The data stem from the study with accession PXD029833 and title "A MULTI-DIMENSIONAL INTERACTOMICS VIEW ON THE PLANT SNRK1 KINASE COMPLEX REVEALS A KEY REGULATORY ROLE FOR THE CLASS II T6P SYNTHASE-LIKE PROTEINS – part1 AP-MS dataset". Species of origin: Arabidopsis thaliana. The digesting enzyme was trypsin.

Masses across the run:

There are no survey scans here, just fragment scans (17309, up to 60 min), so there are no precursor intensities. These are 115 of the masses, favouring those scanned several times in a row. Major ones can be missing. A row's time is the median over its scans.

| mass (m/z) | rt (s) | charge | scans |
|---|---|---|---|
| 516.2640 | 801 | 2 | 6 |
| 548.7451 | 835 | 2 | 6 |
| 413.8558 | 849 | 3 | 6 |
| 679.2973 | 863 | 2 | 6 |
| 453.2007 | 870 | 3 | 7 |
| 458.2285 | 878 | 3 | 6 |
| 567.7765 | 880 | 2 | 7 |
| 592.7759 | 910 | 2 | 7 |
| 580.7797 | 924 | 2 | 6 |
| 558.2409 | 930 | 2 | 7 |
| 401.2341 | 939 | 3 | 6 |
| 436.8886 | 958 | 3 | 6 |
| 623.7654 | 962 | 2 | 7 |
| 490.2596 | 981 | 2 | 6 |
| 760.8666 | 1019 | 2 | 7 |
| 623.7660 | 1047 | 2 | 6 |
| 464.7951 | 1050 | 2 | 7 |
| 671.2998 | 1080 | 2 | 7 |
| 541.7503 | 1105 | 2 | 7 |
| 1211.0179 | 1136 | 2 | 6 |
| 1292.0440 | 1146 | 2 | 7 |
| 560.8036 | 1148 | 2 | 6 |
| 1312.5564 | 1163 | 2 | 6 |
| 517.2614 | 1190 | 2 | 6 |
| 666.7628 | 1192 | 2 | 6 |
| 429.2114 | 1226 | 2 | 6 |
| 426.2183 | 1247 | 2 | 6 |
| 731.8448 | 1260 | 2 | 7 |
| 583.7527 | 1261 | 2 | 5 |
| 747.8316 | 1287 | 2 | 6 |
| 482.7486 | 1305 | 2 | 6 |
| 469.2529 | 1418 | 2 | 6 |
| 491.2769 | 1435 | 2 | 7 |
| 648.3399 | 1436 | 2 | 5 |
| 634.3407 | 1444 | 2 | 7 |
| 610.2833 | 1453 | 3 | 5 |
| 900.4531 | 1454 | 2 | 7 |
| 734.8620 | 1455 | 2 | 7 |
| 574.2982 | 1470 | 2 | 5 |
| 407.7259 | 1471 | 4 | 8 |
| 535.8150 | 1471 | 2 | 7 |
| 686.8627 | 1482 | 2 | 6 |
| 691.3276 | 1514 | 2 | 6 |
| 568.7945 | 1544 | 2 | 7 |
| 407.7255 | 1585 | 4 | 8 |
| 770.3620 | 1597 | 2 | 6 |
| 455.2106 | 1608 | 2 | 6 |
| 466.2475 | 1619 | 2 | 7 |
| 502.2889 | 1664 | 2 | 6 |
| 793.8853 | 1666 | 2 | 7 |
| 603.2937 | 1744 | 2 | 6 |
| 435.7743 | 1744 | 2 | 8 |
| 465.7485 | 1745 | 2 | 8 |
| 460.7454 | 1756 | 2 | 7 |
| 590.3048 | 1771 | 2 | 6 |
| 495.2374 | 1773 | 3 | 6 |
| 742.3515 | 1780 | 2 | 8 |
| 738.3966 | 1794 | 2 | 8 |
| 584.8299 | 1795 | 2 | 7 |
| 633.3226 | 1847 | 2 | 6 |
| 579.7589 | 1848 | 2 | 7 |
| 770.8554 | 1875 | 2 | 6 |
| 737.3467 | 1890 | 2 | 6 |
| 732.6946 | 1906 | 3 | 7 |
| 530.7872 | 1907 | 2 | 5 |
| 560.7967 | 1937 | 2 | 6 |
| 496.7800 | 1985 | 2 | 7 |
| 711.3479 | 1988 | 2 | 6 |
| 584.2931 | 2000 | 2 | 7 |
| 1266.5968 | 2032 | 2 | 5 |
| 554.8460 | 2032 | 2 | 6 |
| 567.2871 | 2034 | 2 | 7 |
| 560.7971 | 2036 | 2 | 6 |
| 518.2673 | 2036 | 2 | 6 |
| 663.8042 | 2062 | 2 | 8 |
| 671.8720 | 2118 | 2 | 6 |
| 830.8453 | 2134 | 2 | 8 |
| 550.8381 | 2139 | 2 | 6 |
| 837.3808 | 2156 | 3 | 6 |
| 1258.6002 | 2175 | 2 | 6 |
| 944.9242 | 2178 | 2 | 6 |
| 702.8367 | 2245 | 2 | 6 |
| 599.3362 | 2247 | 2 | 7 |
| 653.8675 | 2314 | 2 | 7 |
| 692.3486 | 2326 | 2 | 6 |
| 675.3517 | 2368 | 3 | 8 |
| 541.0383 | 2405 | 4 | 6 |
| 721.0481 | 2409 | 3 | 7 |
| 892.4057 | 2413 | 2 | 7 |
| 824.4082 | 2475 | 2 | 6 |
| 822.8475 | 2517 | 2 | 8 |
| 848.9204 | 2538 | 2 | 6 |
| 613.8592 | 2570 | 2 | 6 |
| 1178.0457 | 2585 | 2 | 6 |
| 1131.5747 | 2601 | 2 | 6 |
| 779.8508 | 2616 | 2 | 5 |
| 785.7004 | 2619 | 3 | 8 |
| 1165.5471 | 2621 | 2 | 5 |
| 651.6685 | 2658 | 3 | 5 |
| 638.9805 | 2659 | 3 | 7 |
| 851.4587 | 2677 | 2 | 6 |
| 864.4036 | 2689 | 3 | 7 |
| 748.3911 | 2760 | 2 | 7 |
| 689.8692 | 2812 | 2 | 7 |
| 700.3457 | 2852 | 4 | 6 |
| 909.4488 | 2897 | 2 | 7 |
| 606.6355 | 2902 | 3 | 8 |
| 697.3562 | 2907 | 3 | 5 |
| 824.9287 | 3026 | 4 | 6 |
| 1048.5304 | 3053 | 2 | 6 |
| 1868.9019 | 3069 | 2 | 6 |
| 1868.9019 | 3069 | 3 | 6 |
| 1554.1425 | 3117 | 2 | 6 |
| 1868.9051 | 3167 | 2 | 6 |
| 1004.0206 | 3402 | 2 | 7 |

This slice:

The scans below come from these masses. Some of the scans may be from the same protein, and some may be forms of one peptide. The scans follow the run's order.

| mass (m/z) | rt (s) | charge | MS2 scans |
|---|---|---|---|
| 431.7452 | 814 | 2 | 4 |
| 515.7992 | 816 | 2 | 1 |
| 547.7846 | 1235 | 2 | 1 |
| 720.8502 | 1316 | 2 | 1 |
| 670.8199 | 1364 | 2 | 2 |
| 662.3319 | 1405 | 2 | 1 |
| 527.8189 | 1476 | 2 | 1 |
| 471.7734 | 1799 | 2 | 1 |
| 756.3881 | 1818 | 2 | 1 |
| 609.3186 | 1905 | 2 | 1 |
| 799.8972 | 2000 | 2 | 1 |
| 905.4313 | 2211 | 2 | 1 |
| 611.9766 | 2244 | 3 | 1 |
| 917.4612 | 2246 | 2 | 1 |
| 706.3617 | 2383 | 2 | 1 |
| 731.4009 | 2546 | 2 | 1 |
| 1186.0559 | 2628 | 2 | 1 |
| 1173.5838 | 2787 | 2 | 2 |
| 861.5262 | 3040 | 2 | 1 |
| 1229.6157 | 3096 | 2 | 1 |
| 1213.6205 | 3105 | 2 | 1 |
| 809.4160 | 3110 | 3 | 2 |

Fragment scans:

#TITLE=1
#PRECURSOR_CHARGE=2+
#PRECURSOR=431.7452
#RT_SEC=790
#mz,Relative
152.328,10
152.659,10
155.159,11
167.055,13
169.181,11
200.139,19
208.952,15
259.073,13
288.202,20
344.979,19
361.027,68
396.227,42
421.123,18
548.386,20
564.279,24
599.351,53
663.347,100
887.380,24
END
Ions assigned:
mz,ion
200.139,b2
288.202,y2
564.279,y4
599.351,y5-CH4SO
663.347,y5
Proposed sequence: KAVEM[+15.9949]LR (80%); AKVEM[+15.9949]LR (10%)
Protein: DUF7733 domain-containing protein (AXX17_At1g28370, A0A178WME3), if the peptide is right

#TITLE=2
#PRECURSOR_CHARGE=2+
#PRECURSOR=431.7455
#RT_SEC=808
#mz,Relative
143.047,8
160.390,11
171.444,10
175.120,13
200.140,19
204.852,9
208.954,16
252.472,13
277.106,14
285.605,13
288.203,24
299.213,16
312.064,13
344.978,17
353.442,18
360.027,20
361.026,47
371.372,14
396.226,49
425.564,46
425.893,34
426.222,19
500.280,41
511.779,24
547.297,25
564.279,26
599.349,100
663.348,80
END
Ions assigned:
mz,ion
175.120,y1
200.140,b2
288.203,y2
599.349,y5-CH4SO
663.348,y5
Proposed sequence: KALDM[+15.9949]IR (55%)

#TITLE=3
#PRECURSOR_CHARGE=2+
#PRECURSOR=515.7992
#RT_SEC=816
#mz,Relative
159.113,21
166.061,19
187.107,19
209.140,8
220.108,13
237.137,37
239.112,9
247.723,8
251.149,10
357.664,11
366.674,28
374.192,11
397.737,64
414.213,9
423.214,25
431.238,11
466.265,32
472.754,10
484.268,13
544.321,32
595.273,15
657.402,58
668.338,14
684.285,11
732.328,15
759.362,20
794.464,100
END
Ions assigned:
mz,ion
209.140,a2
237.137,b2
251.149,internal HL
374.192,b3
397.737,y6^2
414.213,y3-NH3
431.238,y3
466.265,y7^2
544.321,y4
657.402,y5
794.464,y6
Proposed sequence: VHHLLQQR (99%)
Protein: Iron-sulfur assembly protein IscA-like 1, mitochondrial (At2g16710, Q8LBM4)

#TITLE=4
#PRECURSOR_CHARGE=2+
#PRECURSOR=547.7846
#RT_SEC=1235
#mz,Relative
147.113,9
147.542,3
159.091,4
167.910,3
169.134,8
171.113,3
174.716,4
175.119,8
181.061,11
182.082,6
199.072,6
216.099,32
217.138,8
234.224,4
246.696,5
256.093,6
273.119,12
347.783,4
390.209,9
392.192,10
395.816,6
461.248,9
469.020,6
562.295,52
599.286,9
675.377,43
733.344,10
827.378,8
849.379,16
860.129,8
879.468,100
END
Ions assigned:
mz,ion
175.119,y1
199.072,b2-NH3
216.099,b2
256.093,b3-NH3
273.119,b3
390.209,y3
461.248,y4
562.295,y5
675.377,y6
879.468,y8
Proposed sequence: SQGFITAQSR (99%)
Protein: Pectinesterase 31 (PME31, Q9LVQ0)

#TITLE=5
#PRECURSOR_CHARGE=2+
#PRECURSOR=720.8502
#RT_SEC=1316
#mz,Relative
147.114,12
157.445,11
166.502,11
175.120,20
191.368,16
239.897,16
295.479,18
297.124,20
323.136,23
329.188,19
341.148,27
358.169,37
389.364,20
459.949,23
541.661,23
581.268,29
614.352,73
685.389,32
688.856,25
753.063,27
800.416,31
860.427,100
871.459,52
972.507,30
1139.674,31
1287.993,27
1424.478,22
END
Ions assigned:
mz,ion
147.114,y1
323.136,b3-H2O
341.148,b3
614.352,y5
685.389,y6
800.416,y7
871.459,y8
972.507,y9
Proposed sequence: [-17.0265]-QTQQTADAPEIQK (99%)
Protein: Sister chromatid cohesion protein PDS5 homolog A (PDS5A, B6EUB3)

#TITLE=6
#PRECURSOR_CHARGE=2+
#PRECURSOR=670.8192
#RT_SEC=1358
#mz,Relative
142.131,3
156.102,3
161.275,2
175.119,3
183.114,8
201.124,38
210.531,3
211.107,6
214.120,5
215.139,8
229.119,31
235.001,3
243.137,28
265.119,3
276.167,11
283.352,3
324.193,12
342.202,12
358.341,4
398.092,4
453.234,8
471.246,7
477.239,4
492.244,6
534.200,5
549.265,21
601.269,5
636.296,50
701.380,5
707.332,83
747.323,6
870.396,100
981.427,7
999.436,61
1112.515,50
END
Ions assigned:
mz,ion
175.119,y1
201.124,a2
211.107,b2-H2O
215.139,internal LE-CO
229.119,b2
243.137,internal LE
276.167,y2
324.193,b3-H2O
342.202,b3
453.234,b4-H2O
471.246,b4
492.244,y4
549.265,y5
636.296,y6
707.332,y7
870.396,y8
981.427,y9-H2O
999.436,y9
1112.515,y10
Proposed sequence: EVLEYASGSETR (99%)
Protein: Nicotinate-nucleotide pyrophosphorylase [carboxylating], chloroplastic (QPT, Q9ZU32)

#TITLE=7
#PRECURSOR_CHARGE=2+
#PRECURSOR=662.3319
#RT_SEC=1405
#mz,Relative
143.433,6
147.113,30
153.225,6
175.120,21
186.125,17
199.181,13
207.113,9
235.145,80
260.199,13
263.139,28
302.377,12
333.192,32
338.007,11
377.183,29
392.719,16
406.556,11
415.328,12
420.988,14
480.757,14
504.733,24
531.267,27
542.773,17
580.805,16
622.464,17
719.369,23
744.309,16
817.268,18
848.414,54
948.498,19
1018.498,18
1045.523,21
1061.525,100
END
Ions assigned:
mz,ion
147.113,y1
235.145,a2
263.139,b2
333.192,y2
377.183,b3
531.267,y8^2
580.805,y9^2
719.369,y5
848.414,y6
1061.525,y8
Proposed sequence: YVNVEKEEWK (99%)
Protein: Eukaryotic initiation factor 4A-1 (EIF4A1, P41376)

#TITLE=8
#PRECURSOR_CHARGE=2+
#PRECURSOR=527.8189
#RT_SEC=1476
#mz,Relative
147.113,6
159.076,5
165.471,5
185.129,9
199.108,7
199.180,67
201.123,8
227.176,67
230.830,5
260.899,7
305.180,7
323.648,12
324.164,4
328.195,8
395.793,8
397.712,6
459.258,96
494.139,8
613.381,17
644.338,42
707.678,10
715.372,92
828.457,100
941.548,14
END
Ions assigned:
mz,ion
147.113,y1
159.076,internal GT
185.129,internal IA
199.180,a2
227.176,b2
305.180,y3
459.258,y5
644.338,y7
715.372,y8
828.457,y9
941.548,y10
Proposed sequence: ILIAGQPGTGK (99%)
Protein: RuvB-like helicase (AN1_LOCUS27104, A0A654GEZ2)

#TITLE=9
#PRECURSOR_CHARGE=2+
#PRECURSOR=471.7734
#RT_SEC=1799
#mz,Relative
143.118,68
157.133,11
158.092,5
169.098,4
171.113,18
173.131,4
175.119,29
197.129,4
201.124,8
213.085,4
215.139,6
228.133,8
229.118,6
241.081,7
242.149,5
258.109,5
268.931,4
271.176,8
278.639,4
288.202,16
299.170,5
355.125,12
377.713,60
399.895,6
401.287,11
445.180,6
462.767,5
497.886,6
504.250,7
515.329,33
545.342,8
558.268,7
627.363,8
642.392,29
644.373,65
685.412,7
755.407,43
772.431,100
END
Ions assigned:
mz,ion
143.118,a2
158.092,y1-NH3
171.113,b2
175.119,y1
228.133,internal NL
242.149,internal LQ
258.109,internal QE
271.176,a3
288.202,y2
299.170,b3
377.713,y6-H2O^2
401.287,y3
462.767,precursor-H2O^2
515.329,y4
644.373,y5
755.407,y6-NH3
772.431,y6
Proposed sequence: GLQENLLR (99%)
Protein: Eukaryotic initiation factor 4A-1 (EIF4A1, P41376) (or a close relative)

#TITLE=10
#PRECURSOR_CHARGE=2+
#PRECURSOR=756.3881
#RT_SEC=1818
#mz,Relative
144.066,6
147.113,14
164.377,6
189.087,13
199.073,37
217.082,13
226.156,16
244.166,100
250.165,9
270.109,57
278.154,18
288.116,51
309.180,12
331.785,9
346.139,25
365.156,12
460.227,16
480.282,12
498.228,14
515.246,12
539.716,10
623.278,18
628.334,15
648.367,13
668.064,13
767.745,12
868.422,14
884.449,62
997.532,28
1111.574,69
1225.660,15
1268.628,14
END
Ions assigned:
mz,ion
147.113,y1
189.087,a2
199.073,b2-H2O
217.082,b2
226.156,y2-H2O
244.166,y2
270.109,b3-H2O
288.116,b3
515.246,b5
628.334,b6
884.449,y8
997.532,y9
1111.574,y10
Proposed sequence: DTALNISTHDSIPK (99%)
Protein: Zinc finger CCCH domain-containing protein 4 (At1g07360, Q9LNV5) (or a close relative)

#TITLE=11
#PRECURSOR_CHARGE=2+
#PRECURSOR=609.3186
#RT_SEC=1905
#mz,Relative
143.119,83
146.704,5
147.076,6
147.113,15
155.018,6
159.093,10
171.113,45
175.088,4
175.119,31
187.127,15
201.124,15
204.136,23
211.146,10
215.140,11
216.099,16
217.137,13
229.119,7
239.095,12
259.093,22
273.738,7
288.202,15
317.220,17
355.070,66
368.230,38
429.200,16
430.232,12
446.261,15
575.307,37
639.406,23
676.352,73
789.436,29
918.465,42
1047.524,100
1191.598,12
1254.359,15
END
Ions assigned:
mz,ion
143.119,a2
147.113,y1
171.113,b2
201.124,internal VE-CO
204.136,y2
215.140,internal LT
229.119,internal VE
259.093,internal EE
317.220,y3
429.200,b4
446.261,y4
575.307,y5
676.352,y6
789.436,y7
1047.524,y9
Proposed sequence: AVEELTEELGK (99%)
Protein: Microtubule-associated protein 70-3 (MAP70.3, Q9ZUA3) (or a close relative)

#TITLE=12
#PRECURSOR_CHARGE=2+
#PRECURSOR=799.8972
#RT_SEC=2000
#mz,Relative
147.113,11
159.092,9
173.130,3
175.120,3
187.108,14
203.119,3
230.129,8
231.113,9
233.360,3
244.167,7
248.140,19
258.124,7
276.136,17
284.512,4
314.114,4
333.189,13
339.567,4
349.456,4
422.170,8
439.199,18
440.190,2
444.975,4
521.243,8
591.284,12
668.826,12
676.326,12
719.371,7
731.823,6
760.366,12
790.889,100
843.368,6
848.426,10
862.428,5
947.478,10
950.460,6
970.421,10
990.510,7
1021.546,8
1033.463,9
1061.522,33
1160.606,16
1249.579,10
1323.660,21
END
Against scan 7, the neutral mass is about 275.13 Da heavier. The peaks in common include scan 7's y1, y2, y5, y6 and y8.
Ions assigned:
mz,ion
147.113,y1
159.092,immonium W
248.140,a2
258.124,b2-H2O
276.136,b2
333.189,y2
422.170,b3-NH3
439.199,b3
521.243,b4-NH3
591.284,y4
719.371,y5
790.889,precursor-H2O^2
848.426,y6
947.478,y7
990.510,b8-H2O
1061.522,y8
1160.606,y9
1249.579,b10-NH3
1323.660,y10
Proposed sequence: QFYVNVEKEEWK (99%)
Protein: Eukaryotic initiation factor 4A-1 (EIF4A1, P41376)

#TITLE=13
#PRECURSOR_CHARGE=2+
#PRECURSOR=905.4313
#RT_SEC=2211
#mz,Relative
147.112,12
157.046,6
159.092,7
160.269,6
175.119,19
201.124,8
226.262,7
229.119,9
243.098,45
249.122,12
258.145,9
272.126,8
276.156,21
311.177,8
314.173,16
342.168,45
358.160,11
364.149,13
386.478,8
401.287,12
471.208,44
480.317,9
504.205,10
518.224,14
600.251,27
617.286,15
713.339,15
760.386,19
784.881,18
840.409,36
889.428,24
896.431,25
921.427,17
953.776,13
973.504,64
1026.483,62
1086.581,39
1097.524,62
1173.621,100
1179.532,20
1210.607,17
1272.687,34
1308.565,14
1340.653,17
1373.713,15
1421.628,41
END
Ions assigned:
mz,ion
147.112,y1
201.124,internal EV-CO
229.119,internal EV
243.098,b2
258.145,y2-H2O
276.156,y2
314.173,a3
342.168,b3
358.160,internal EVE
471.208,b4
600.251,b5
713.339,b6
760.386,y6
889.428,y7
896.431,precursor-H2O^2
921.427,b8
1026.483,y8
1097.524,y9
1179.532,b10
1210.607,y10
1421.628,b12
Proposed sequence: [+42.0106]-AEVEEIAHEEQNIEK (99%)
Protein: KRR-R motif-containing protein 1 (AT9943_LOCUS18663, A0A7G2F802)

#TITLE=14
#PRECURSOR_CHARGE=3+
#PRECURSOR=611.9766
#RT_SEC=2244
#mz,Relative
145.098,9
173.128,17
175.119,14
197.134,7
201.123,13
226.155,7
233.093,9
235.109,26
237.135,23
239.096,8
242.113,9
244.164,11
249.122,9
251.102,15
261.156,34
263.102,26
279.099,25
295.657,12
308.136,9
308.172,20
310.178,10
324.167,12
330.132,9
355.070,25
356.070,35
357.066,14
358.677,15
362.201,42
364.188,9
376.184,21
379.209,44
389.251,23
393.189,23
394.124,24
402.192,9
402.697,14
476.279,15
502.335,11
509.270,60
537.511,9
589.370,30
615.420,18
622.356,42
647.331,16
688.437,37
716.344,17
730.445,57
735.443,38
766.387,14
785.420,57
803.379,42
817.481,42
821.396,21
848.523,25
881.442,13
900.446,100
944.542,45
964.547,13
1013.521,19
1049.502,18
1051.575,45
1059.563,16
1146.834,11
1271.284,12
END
Ions assigned:
mz,ion
173.128,internal SL-CO
201.123,internal SL
237.135,b2
249.122,internal FT
251.102,internal DY-CO
261.156,y3
279.099,internal DY
295.657,b7^2
308.172,b3
324.167,b8^2
358.677,b9-H2O^2
362.201,y4
379.209,b4
402.192,b10-H2O^2
509.270,y5
622.356,y6
647.331,b8
716.344,b9-H2O
785.420,y7
803.379,b10-H2O
821.396,b10
900.446,y8
1049.502,b12
Proposed sequence: VHAAPGGGSSLDYLFTGGK (99%)
Protein: Protein SPIRAL1 (SPR1, Q9SJW3)

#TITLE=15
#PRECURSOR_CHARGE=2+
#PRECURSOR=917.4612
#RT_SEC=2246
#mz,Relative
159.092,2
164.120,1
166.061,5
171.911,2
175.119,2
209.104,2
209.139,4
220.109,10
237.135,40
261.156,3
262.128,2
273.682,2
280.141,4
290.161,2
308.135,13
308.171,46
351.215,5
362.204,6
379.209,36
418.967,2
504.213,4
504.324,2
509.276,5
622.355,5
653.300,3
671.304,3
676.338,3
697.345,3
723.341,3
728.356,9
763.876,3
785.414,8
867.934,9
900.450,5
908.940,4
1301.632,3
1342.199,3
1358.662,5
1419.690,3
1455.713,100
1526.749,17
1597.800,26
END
Same neutral mass as scan 14, at another charge and at about the same time. Recurring here: that scan's b3, b4, y3, y4, y5, y6, y7 and y8.
Ions assigned:
mz,ion
209.104,internal HA
209.139,a2
237.135,b2
261.156,y3
280.141,internal HAA
290.161,b3-H2O
308.171,b3
351.215,a4
362.204,y4
379.209,b4
509.276,y5
622.355,y6
728.356,y15^2
763.876,y16^2
785.414,y7
867.934,y18^2
900.450,y8
908.940,precursor-NH3^2
1301.632,y13
1358.662,y14
1455.713,y15
1526.749,y16
1597.800,y17
Proposed sequence: VHAAPGGGSSLDYLFTGGK (99%)
Protein: Protein SPIRAL1 (SPR1, Q9SJW3)

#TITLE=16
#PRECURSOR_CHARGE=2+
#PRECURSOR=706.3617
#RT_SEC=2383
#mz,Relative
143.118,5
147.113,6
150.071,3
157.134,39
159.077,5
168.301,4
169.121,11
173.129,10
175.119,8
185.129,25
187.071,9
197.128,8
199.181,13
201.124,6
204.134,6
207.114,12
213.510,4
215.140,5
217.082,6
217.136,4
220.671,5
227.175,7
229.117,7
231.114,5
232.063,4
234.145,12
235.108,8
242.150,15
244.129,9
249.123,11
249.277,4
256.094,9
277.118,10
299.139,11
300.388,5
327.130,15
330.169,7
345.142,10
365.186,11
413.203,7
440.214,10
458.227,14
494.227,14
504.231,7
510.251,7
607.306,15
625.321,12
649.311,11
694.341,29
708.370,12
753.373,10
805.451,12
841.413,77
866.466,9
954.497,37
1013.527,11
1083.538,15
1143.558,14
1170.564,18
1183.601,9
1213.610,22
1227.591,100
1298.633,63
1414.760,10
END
Ions assigned:
mz,ion
147.113,y1
157.134,a2
173.129,internal SL-CO
185.129,b2
201.124,internal SL
207.114,internal FS-CO
217.082,internal SE
234.145,y2
235.108,internal FS
242.150,b3
330.169,internal SEI
345.142,internal AGSE
365.186,y3
440.214,b5-H2O
458.227,b5
494.227,y4
607.306,y5
694.341,y6
841.413,y7
954.497,y8
1083.538,y9
1170.564,y10
1227.591,y11
1298.633,y12
Proposed sequence: IAGSEIFSLEMSK (99%)
Protein: RuvB-like helicase (AN1_LOCUS27104, A0A654GEZ2)

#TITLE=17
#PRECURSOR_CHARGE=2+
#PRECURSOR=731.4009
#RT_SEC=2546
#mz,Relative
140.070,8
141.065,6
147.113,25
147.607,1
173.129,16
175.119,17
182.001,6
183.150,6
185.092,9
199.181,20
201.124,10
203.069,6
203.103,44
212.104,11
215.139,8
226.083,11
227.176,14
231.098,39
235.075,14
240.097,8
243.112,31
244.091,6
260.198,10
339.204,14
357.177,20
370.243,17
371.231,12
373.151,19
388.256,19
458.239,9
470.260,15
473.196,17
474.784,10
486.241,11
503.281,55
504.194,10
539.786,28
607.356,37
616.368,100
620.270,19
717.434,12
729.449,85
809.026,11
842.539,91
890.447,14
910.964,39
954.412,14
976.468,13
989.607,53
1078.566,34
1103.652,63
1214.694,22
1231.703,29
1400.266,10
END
Ions assigned:
mz,ion
147.113,y1
199.181,internal LI-CO
203.103,a2
227.176,internal LI
231.098,b2
244.091,internal DQ
260.198,y2
357.177,internal LDQ
370.243,y3-H2O
371.231,y3-NH3
388.256,y3
470.260,internal ILDQ
473.196,b4
503.281,y4
607.356,y10-H2O^2
616.368,y5
620.270,b5
729.449,y6
842.539,y7
989.607,y8
1103.652,y9
1214.694,y10-NH3
1231.703,y10
Proposed sequence: TEQNFLILDQLK (99%)
Protein: Sister chromatid cohesion protein PDS5 homolog A (PDS5A, B6EUB3)

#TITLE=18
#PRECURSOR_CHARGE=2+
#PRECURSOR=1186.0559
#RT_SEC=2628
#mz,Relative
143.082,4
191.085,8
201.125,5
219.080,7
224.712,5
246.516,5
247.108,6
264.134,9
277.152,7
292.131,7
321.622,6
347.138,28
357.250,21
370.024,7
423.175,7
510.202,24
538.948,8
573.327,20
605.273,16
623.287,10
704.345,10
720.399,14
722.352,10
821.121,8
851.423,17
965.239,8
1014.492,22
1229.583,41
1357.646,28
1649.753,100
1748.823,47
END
Ions assigned:
mz,ion
191.085,a2
219.080,b2
264.134,internal QY-CO
277.152,internal YL
292.131,internal QY
347.138,b3
357.250,y3
510.202,b4
573.327,y5
605.273,b5-H2O
623.287,b5
704.345,b6-H2O
720.399,y6
722.352,b6
1014.492,y8
1229.583,y10
1357.646,y11
1649.753,y13
1748.823,y14
Proposed sequence: SMQYLVEYQSQYMFSEPIK (99%)
Protein: RuvB-like helicase (AN1_LOCUS27104, A0A654GEZ2)

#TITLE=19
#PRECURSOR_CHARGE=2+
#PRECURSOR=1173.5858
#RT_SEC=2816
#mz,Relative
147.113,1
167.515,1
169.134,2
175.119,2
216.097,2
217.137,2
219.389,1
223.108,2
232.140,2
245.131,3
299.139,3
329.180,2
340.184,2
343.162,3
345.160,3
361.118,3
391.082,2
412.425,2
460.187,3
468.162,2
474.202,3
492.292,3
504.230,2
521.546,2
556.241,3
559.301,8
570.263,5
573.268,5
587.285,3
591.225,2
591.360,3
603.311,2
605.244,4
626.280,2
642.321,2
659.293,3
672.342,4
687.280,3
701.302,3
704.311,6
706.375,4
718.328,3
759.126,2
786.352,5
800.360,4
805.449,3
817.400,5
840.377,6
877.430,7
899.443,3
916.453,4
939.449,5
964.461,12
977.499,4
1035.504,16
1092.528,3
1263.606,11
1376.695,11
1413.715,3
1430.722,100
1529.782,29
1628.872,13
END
Ions assigned:
mz,ion
147.113,y1
217.137,a2
245.131,b2
343.162,internal LDN
345.160,internal NMV
361.118,internal DNM
460.187,internal DNMV
474.202,internal MLDN
492.292,y4
570.263,b5-NH3
587.285,b5
591.360,y5
626.280,internal PLENGD
701.302,b6-NH3
706.375,y6
718.328,b6
800.360,b7-NH3
805.449,y7
817.400,b7
899.443,b8-NH3
916.453,b8
977.499,y9
1413.715,y13-NH3
1430.722,y13
1529.782,y14
1628.872,y15
Proposed sequence: IMLDNMVVPLENGDVDVTMLK (99%)
Protein: Nicotinate-nucleotide pyrophosphorylase [carboxylating], chloroplastic (QPT, Q9ZU32)

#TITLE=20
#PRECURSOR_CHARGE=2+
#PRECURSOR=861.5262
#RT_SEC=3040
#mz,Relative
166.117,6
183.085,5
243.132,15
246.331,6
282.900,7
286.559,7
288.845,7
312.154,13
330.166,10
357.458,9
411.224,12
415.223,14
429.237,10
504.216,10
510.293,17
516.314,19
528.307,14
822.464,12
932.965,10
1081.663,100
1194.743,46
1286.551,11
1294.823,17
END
Ions assigned:
mz,ion
243.132,b2
312.154,b3-H2O
330.166,b3
411.224,b4-H2O
429.237,b4
510.293,b5-H2O
516.314,y4
528.307,b5
1081.663,y9
1194.743,y10
Proposed sequence: IESVVLPLELLQQLK (90%)
Protein: Uncharacterized protein At2g25800 (At2g25800, O82317)

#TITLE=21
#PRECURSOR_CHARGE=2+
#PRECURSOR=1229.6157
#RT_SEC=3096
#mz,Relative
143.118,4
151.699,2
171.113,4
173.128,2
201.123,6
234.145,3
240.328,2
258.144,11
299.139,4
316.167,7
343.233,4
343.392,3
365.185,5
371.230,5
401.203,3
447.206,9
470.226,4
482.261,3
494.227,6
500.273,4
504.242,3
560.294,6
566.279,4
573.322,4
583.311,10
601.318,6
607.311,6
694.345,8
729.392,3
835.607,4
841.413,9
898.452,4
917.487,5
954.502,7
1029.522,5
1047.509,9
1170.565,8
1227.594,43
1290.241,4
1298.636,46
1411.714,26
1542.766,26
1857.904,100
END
Against scan 16, the neutral mass is about 1046.51 Da heavier. Shared peaks include that scan's y4, y5, y6, y7, y8, y10, y11 and y12.
Ions assigned:
mz,ion
143.118,internal LG-CO
171.113,internal LG
173.128,a2
201.123,b2
234.145,y2
258.144,b3
316.167,internal PFA
343.233,a4
365.185,y3
371.230,b4
401.203,internal GLET
447.206,internal PFAM
482.261,b5-H2O
494.227,y4
500.273,b5
560.294,internal PFAMI
573.322,a6
583.311,b6-H2O
601.318,b6
607.311,y5
694.345,y6
841.413,y7
954.502,y8
1029.522,b10-H2O
1047.509,b10
1170.565,y10
1227.594,y11
1298.636,y12
1411.714,y13
1542.766,y14
1857.904,y17
Proposed sequence: SLGLETPFAMIAGSEIFSLEMSK (99%)
Protein: RuvB-like helicase (AN1_LOCUS27104, A0A654GEZ2)

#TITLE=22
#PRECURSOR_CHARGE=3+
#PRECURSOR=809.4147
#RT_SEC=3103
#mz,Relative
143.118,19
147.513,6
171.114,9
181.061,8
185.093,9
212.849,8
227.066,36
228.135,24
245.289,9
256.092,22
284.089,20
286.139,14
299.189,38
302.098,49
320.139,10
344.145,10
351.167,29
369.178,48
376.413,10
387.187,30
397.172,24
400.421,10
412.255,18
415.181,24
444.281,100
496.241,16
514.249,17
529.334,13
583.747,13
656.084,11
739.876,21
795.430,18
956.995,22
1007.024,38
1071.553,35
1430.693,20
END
Ions assigned:
mz,ion
143.118,internal GI-CO
171.114,internal GI
185.093,internal PS
227.066,b2-H2O
228.135,internal VAG
284.089,b3-H2O
286.139,internal DGI
302.098,b3
387.187,a4
397.172,b4-H2O
415.181,b4
444.281,y4
496.241,b5-H2O
514.249,b5
795.430,y7
956.995,y18^2
1071.553,y9
1430.693,y12
Proposed sequence: EDGIVAGVALADMIFEHVDPSLK (90%)
Protein: Nicotinate-nucleotide pyrophosphorylase [carboxylating], chloroplastic (QPT, Q9ZU32)

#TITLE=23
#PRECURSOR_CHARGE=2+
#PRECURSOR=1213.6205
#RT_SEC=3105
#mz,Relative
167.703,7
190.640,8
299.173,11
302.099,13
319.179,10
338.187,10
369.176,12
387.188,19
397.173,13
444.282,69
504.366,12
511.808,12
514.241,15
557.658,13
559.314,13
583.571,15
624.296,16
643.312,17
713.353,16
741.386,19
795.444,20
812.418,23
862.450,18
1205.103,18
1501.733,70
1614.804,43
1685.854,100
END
Same neutral mass as scan 22, in a different charge state and at about the same time. The peaks in common include that scan's b3, b5, y4 and y7.
Ions assigned:
mz,ion
299.173,internal AGVA
302.099,b3
397.173,b4-H2O
444.282,y4
514.241,b5
559.314,y5
624.296,b7-H2O
741.386,b8
795.444,y7
812.418,b9
1205.103,precursor-NH3^2
1501.733,y13
1614.804,y14
1685.854,y15
Proposed sequence: EDGIVAGVALADMIFEHVDPSLK (90%)
Protein: Nicotinate-nucleotide pyrophosphorylase [carboxylating], chloroplastic (QPT, Q9ZU32)

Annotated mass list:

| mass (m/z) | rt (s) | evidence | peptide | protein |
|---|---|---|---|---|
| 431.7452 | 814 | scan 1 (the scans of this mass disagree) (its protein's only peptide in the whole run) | KAVEM[+15.9949]LR (uncertain) | DUF7733 domain-containing protein (A0A178WME3), if the peptide is right (rests on one peptide) |
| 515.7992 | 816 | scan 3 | VHHLLQQR | At2g16710 |
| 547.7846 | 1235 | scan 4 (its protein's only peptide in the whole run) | SQGFITAQSR | PME31 (rests on one peptide) |
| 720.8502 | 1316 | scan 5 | [-17.0265]-QTQQTADAPEIQK | PDS5A |
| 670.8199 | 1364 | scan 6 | EVLEYASGSETR | QPT |
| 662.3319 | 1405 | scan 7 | YVNVEKEEWK | EIF4A1 |
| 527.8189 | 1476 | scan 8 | ILIAGQPGTGK | RuvB-like helicase (A0A654GEZ2) |
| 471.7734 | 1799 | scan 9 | GLQENLLR | EIF4A1 (or a close relative) |
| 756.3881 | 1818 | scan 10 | DTALNISTHDSIPK | At1g07360 (or a close relative) |
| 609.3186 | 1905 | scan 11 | AVEELTEELGK | MAP70.3 (or a close relative) |
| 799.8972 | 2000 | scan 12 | QFYVNVEKEEWK | EIF4A1 |
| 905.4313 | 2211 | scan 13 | [+42.0106]-AEVEEIAHEEQNIEK | KRR-R motif-containing protein 1 (A0A7G2F802) |
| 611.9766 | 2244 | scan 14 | VHAAPGGGSSLDYLFTGGK | SPR1 |
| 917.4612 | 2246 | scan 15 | VHAAPGGGSSLDYLFTGGK | SPR1 |
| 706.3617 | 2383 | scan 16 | IAGSEIFSLEMSK | RuvB-like helicase (A0A654GEZ2) |
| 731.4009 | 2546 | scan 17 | TEQNFLILDQLK | PDS5A |
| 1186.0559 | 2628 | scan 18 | SMQYLVEYQSQYMFSEPIK | RuvB-like helicase (A0A654GEZ2) |
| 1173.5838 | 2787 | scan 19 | IMLDNMVVPLENGDVDVTMLK | QPT |
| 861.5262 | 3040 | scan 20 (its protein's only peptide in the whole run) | IESVVLPLELLQQLK | Uncharacterized protein At2g25800 (O82317) (rests on one peptide) |
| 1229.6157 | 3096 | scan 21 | SLGLETPFAMIAGSEIFSLEMSK | RuvB-like helicase (A0A654GEZ2) |
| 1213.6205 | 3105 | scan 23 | EDGIVAGVALADMIFEHVDPSLK | QPT |
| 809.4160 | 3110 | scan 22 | EDGIVAGVALADMIFEHVDPSLK | QPT |

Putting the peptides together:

- Scans 5 and 17: 2 peptides of Sister chromatid cohesion protein PDS5 homolog A (PDS5A, B6EUB3). These scans cover residues 508-520 and 539-550 of its 1605 residues.
- Scans 6, 19, 22 and 23: 3 peptides of Nicotinate-nucleotide pyrophosphorylase [carboxylating], chloroplastic (QPT, Q9ZU32). These scans cover residues 85-107, 246-257 and 261-281 of its 348 residues.
- Scans 7, 9 and 12: 3 peptides of Eukaryotic initiation factor 4A-1 (EIF4A1, P41376). These scans cover residues 45-52 and 254-265 of its 412 residues. 1 of the peptides could also come from a close relative.
- Scans 8, 16, 18 and 21: 4 peptides of RuvB-like helicase (AN1_LOCUS27104, A0A654GEZ2). These scans cover residues 69-79, 89-111 and 436-454 of its 469 residues.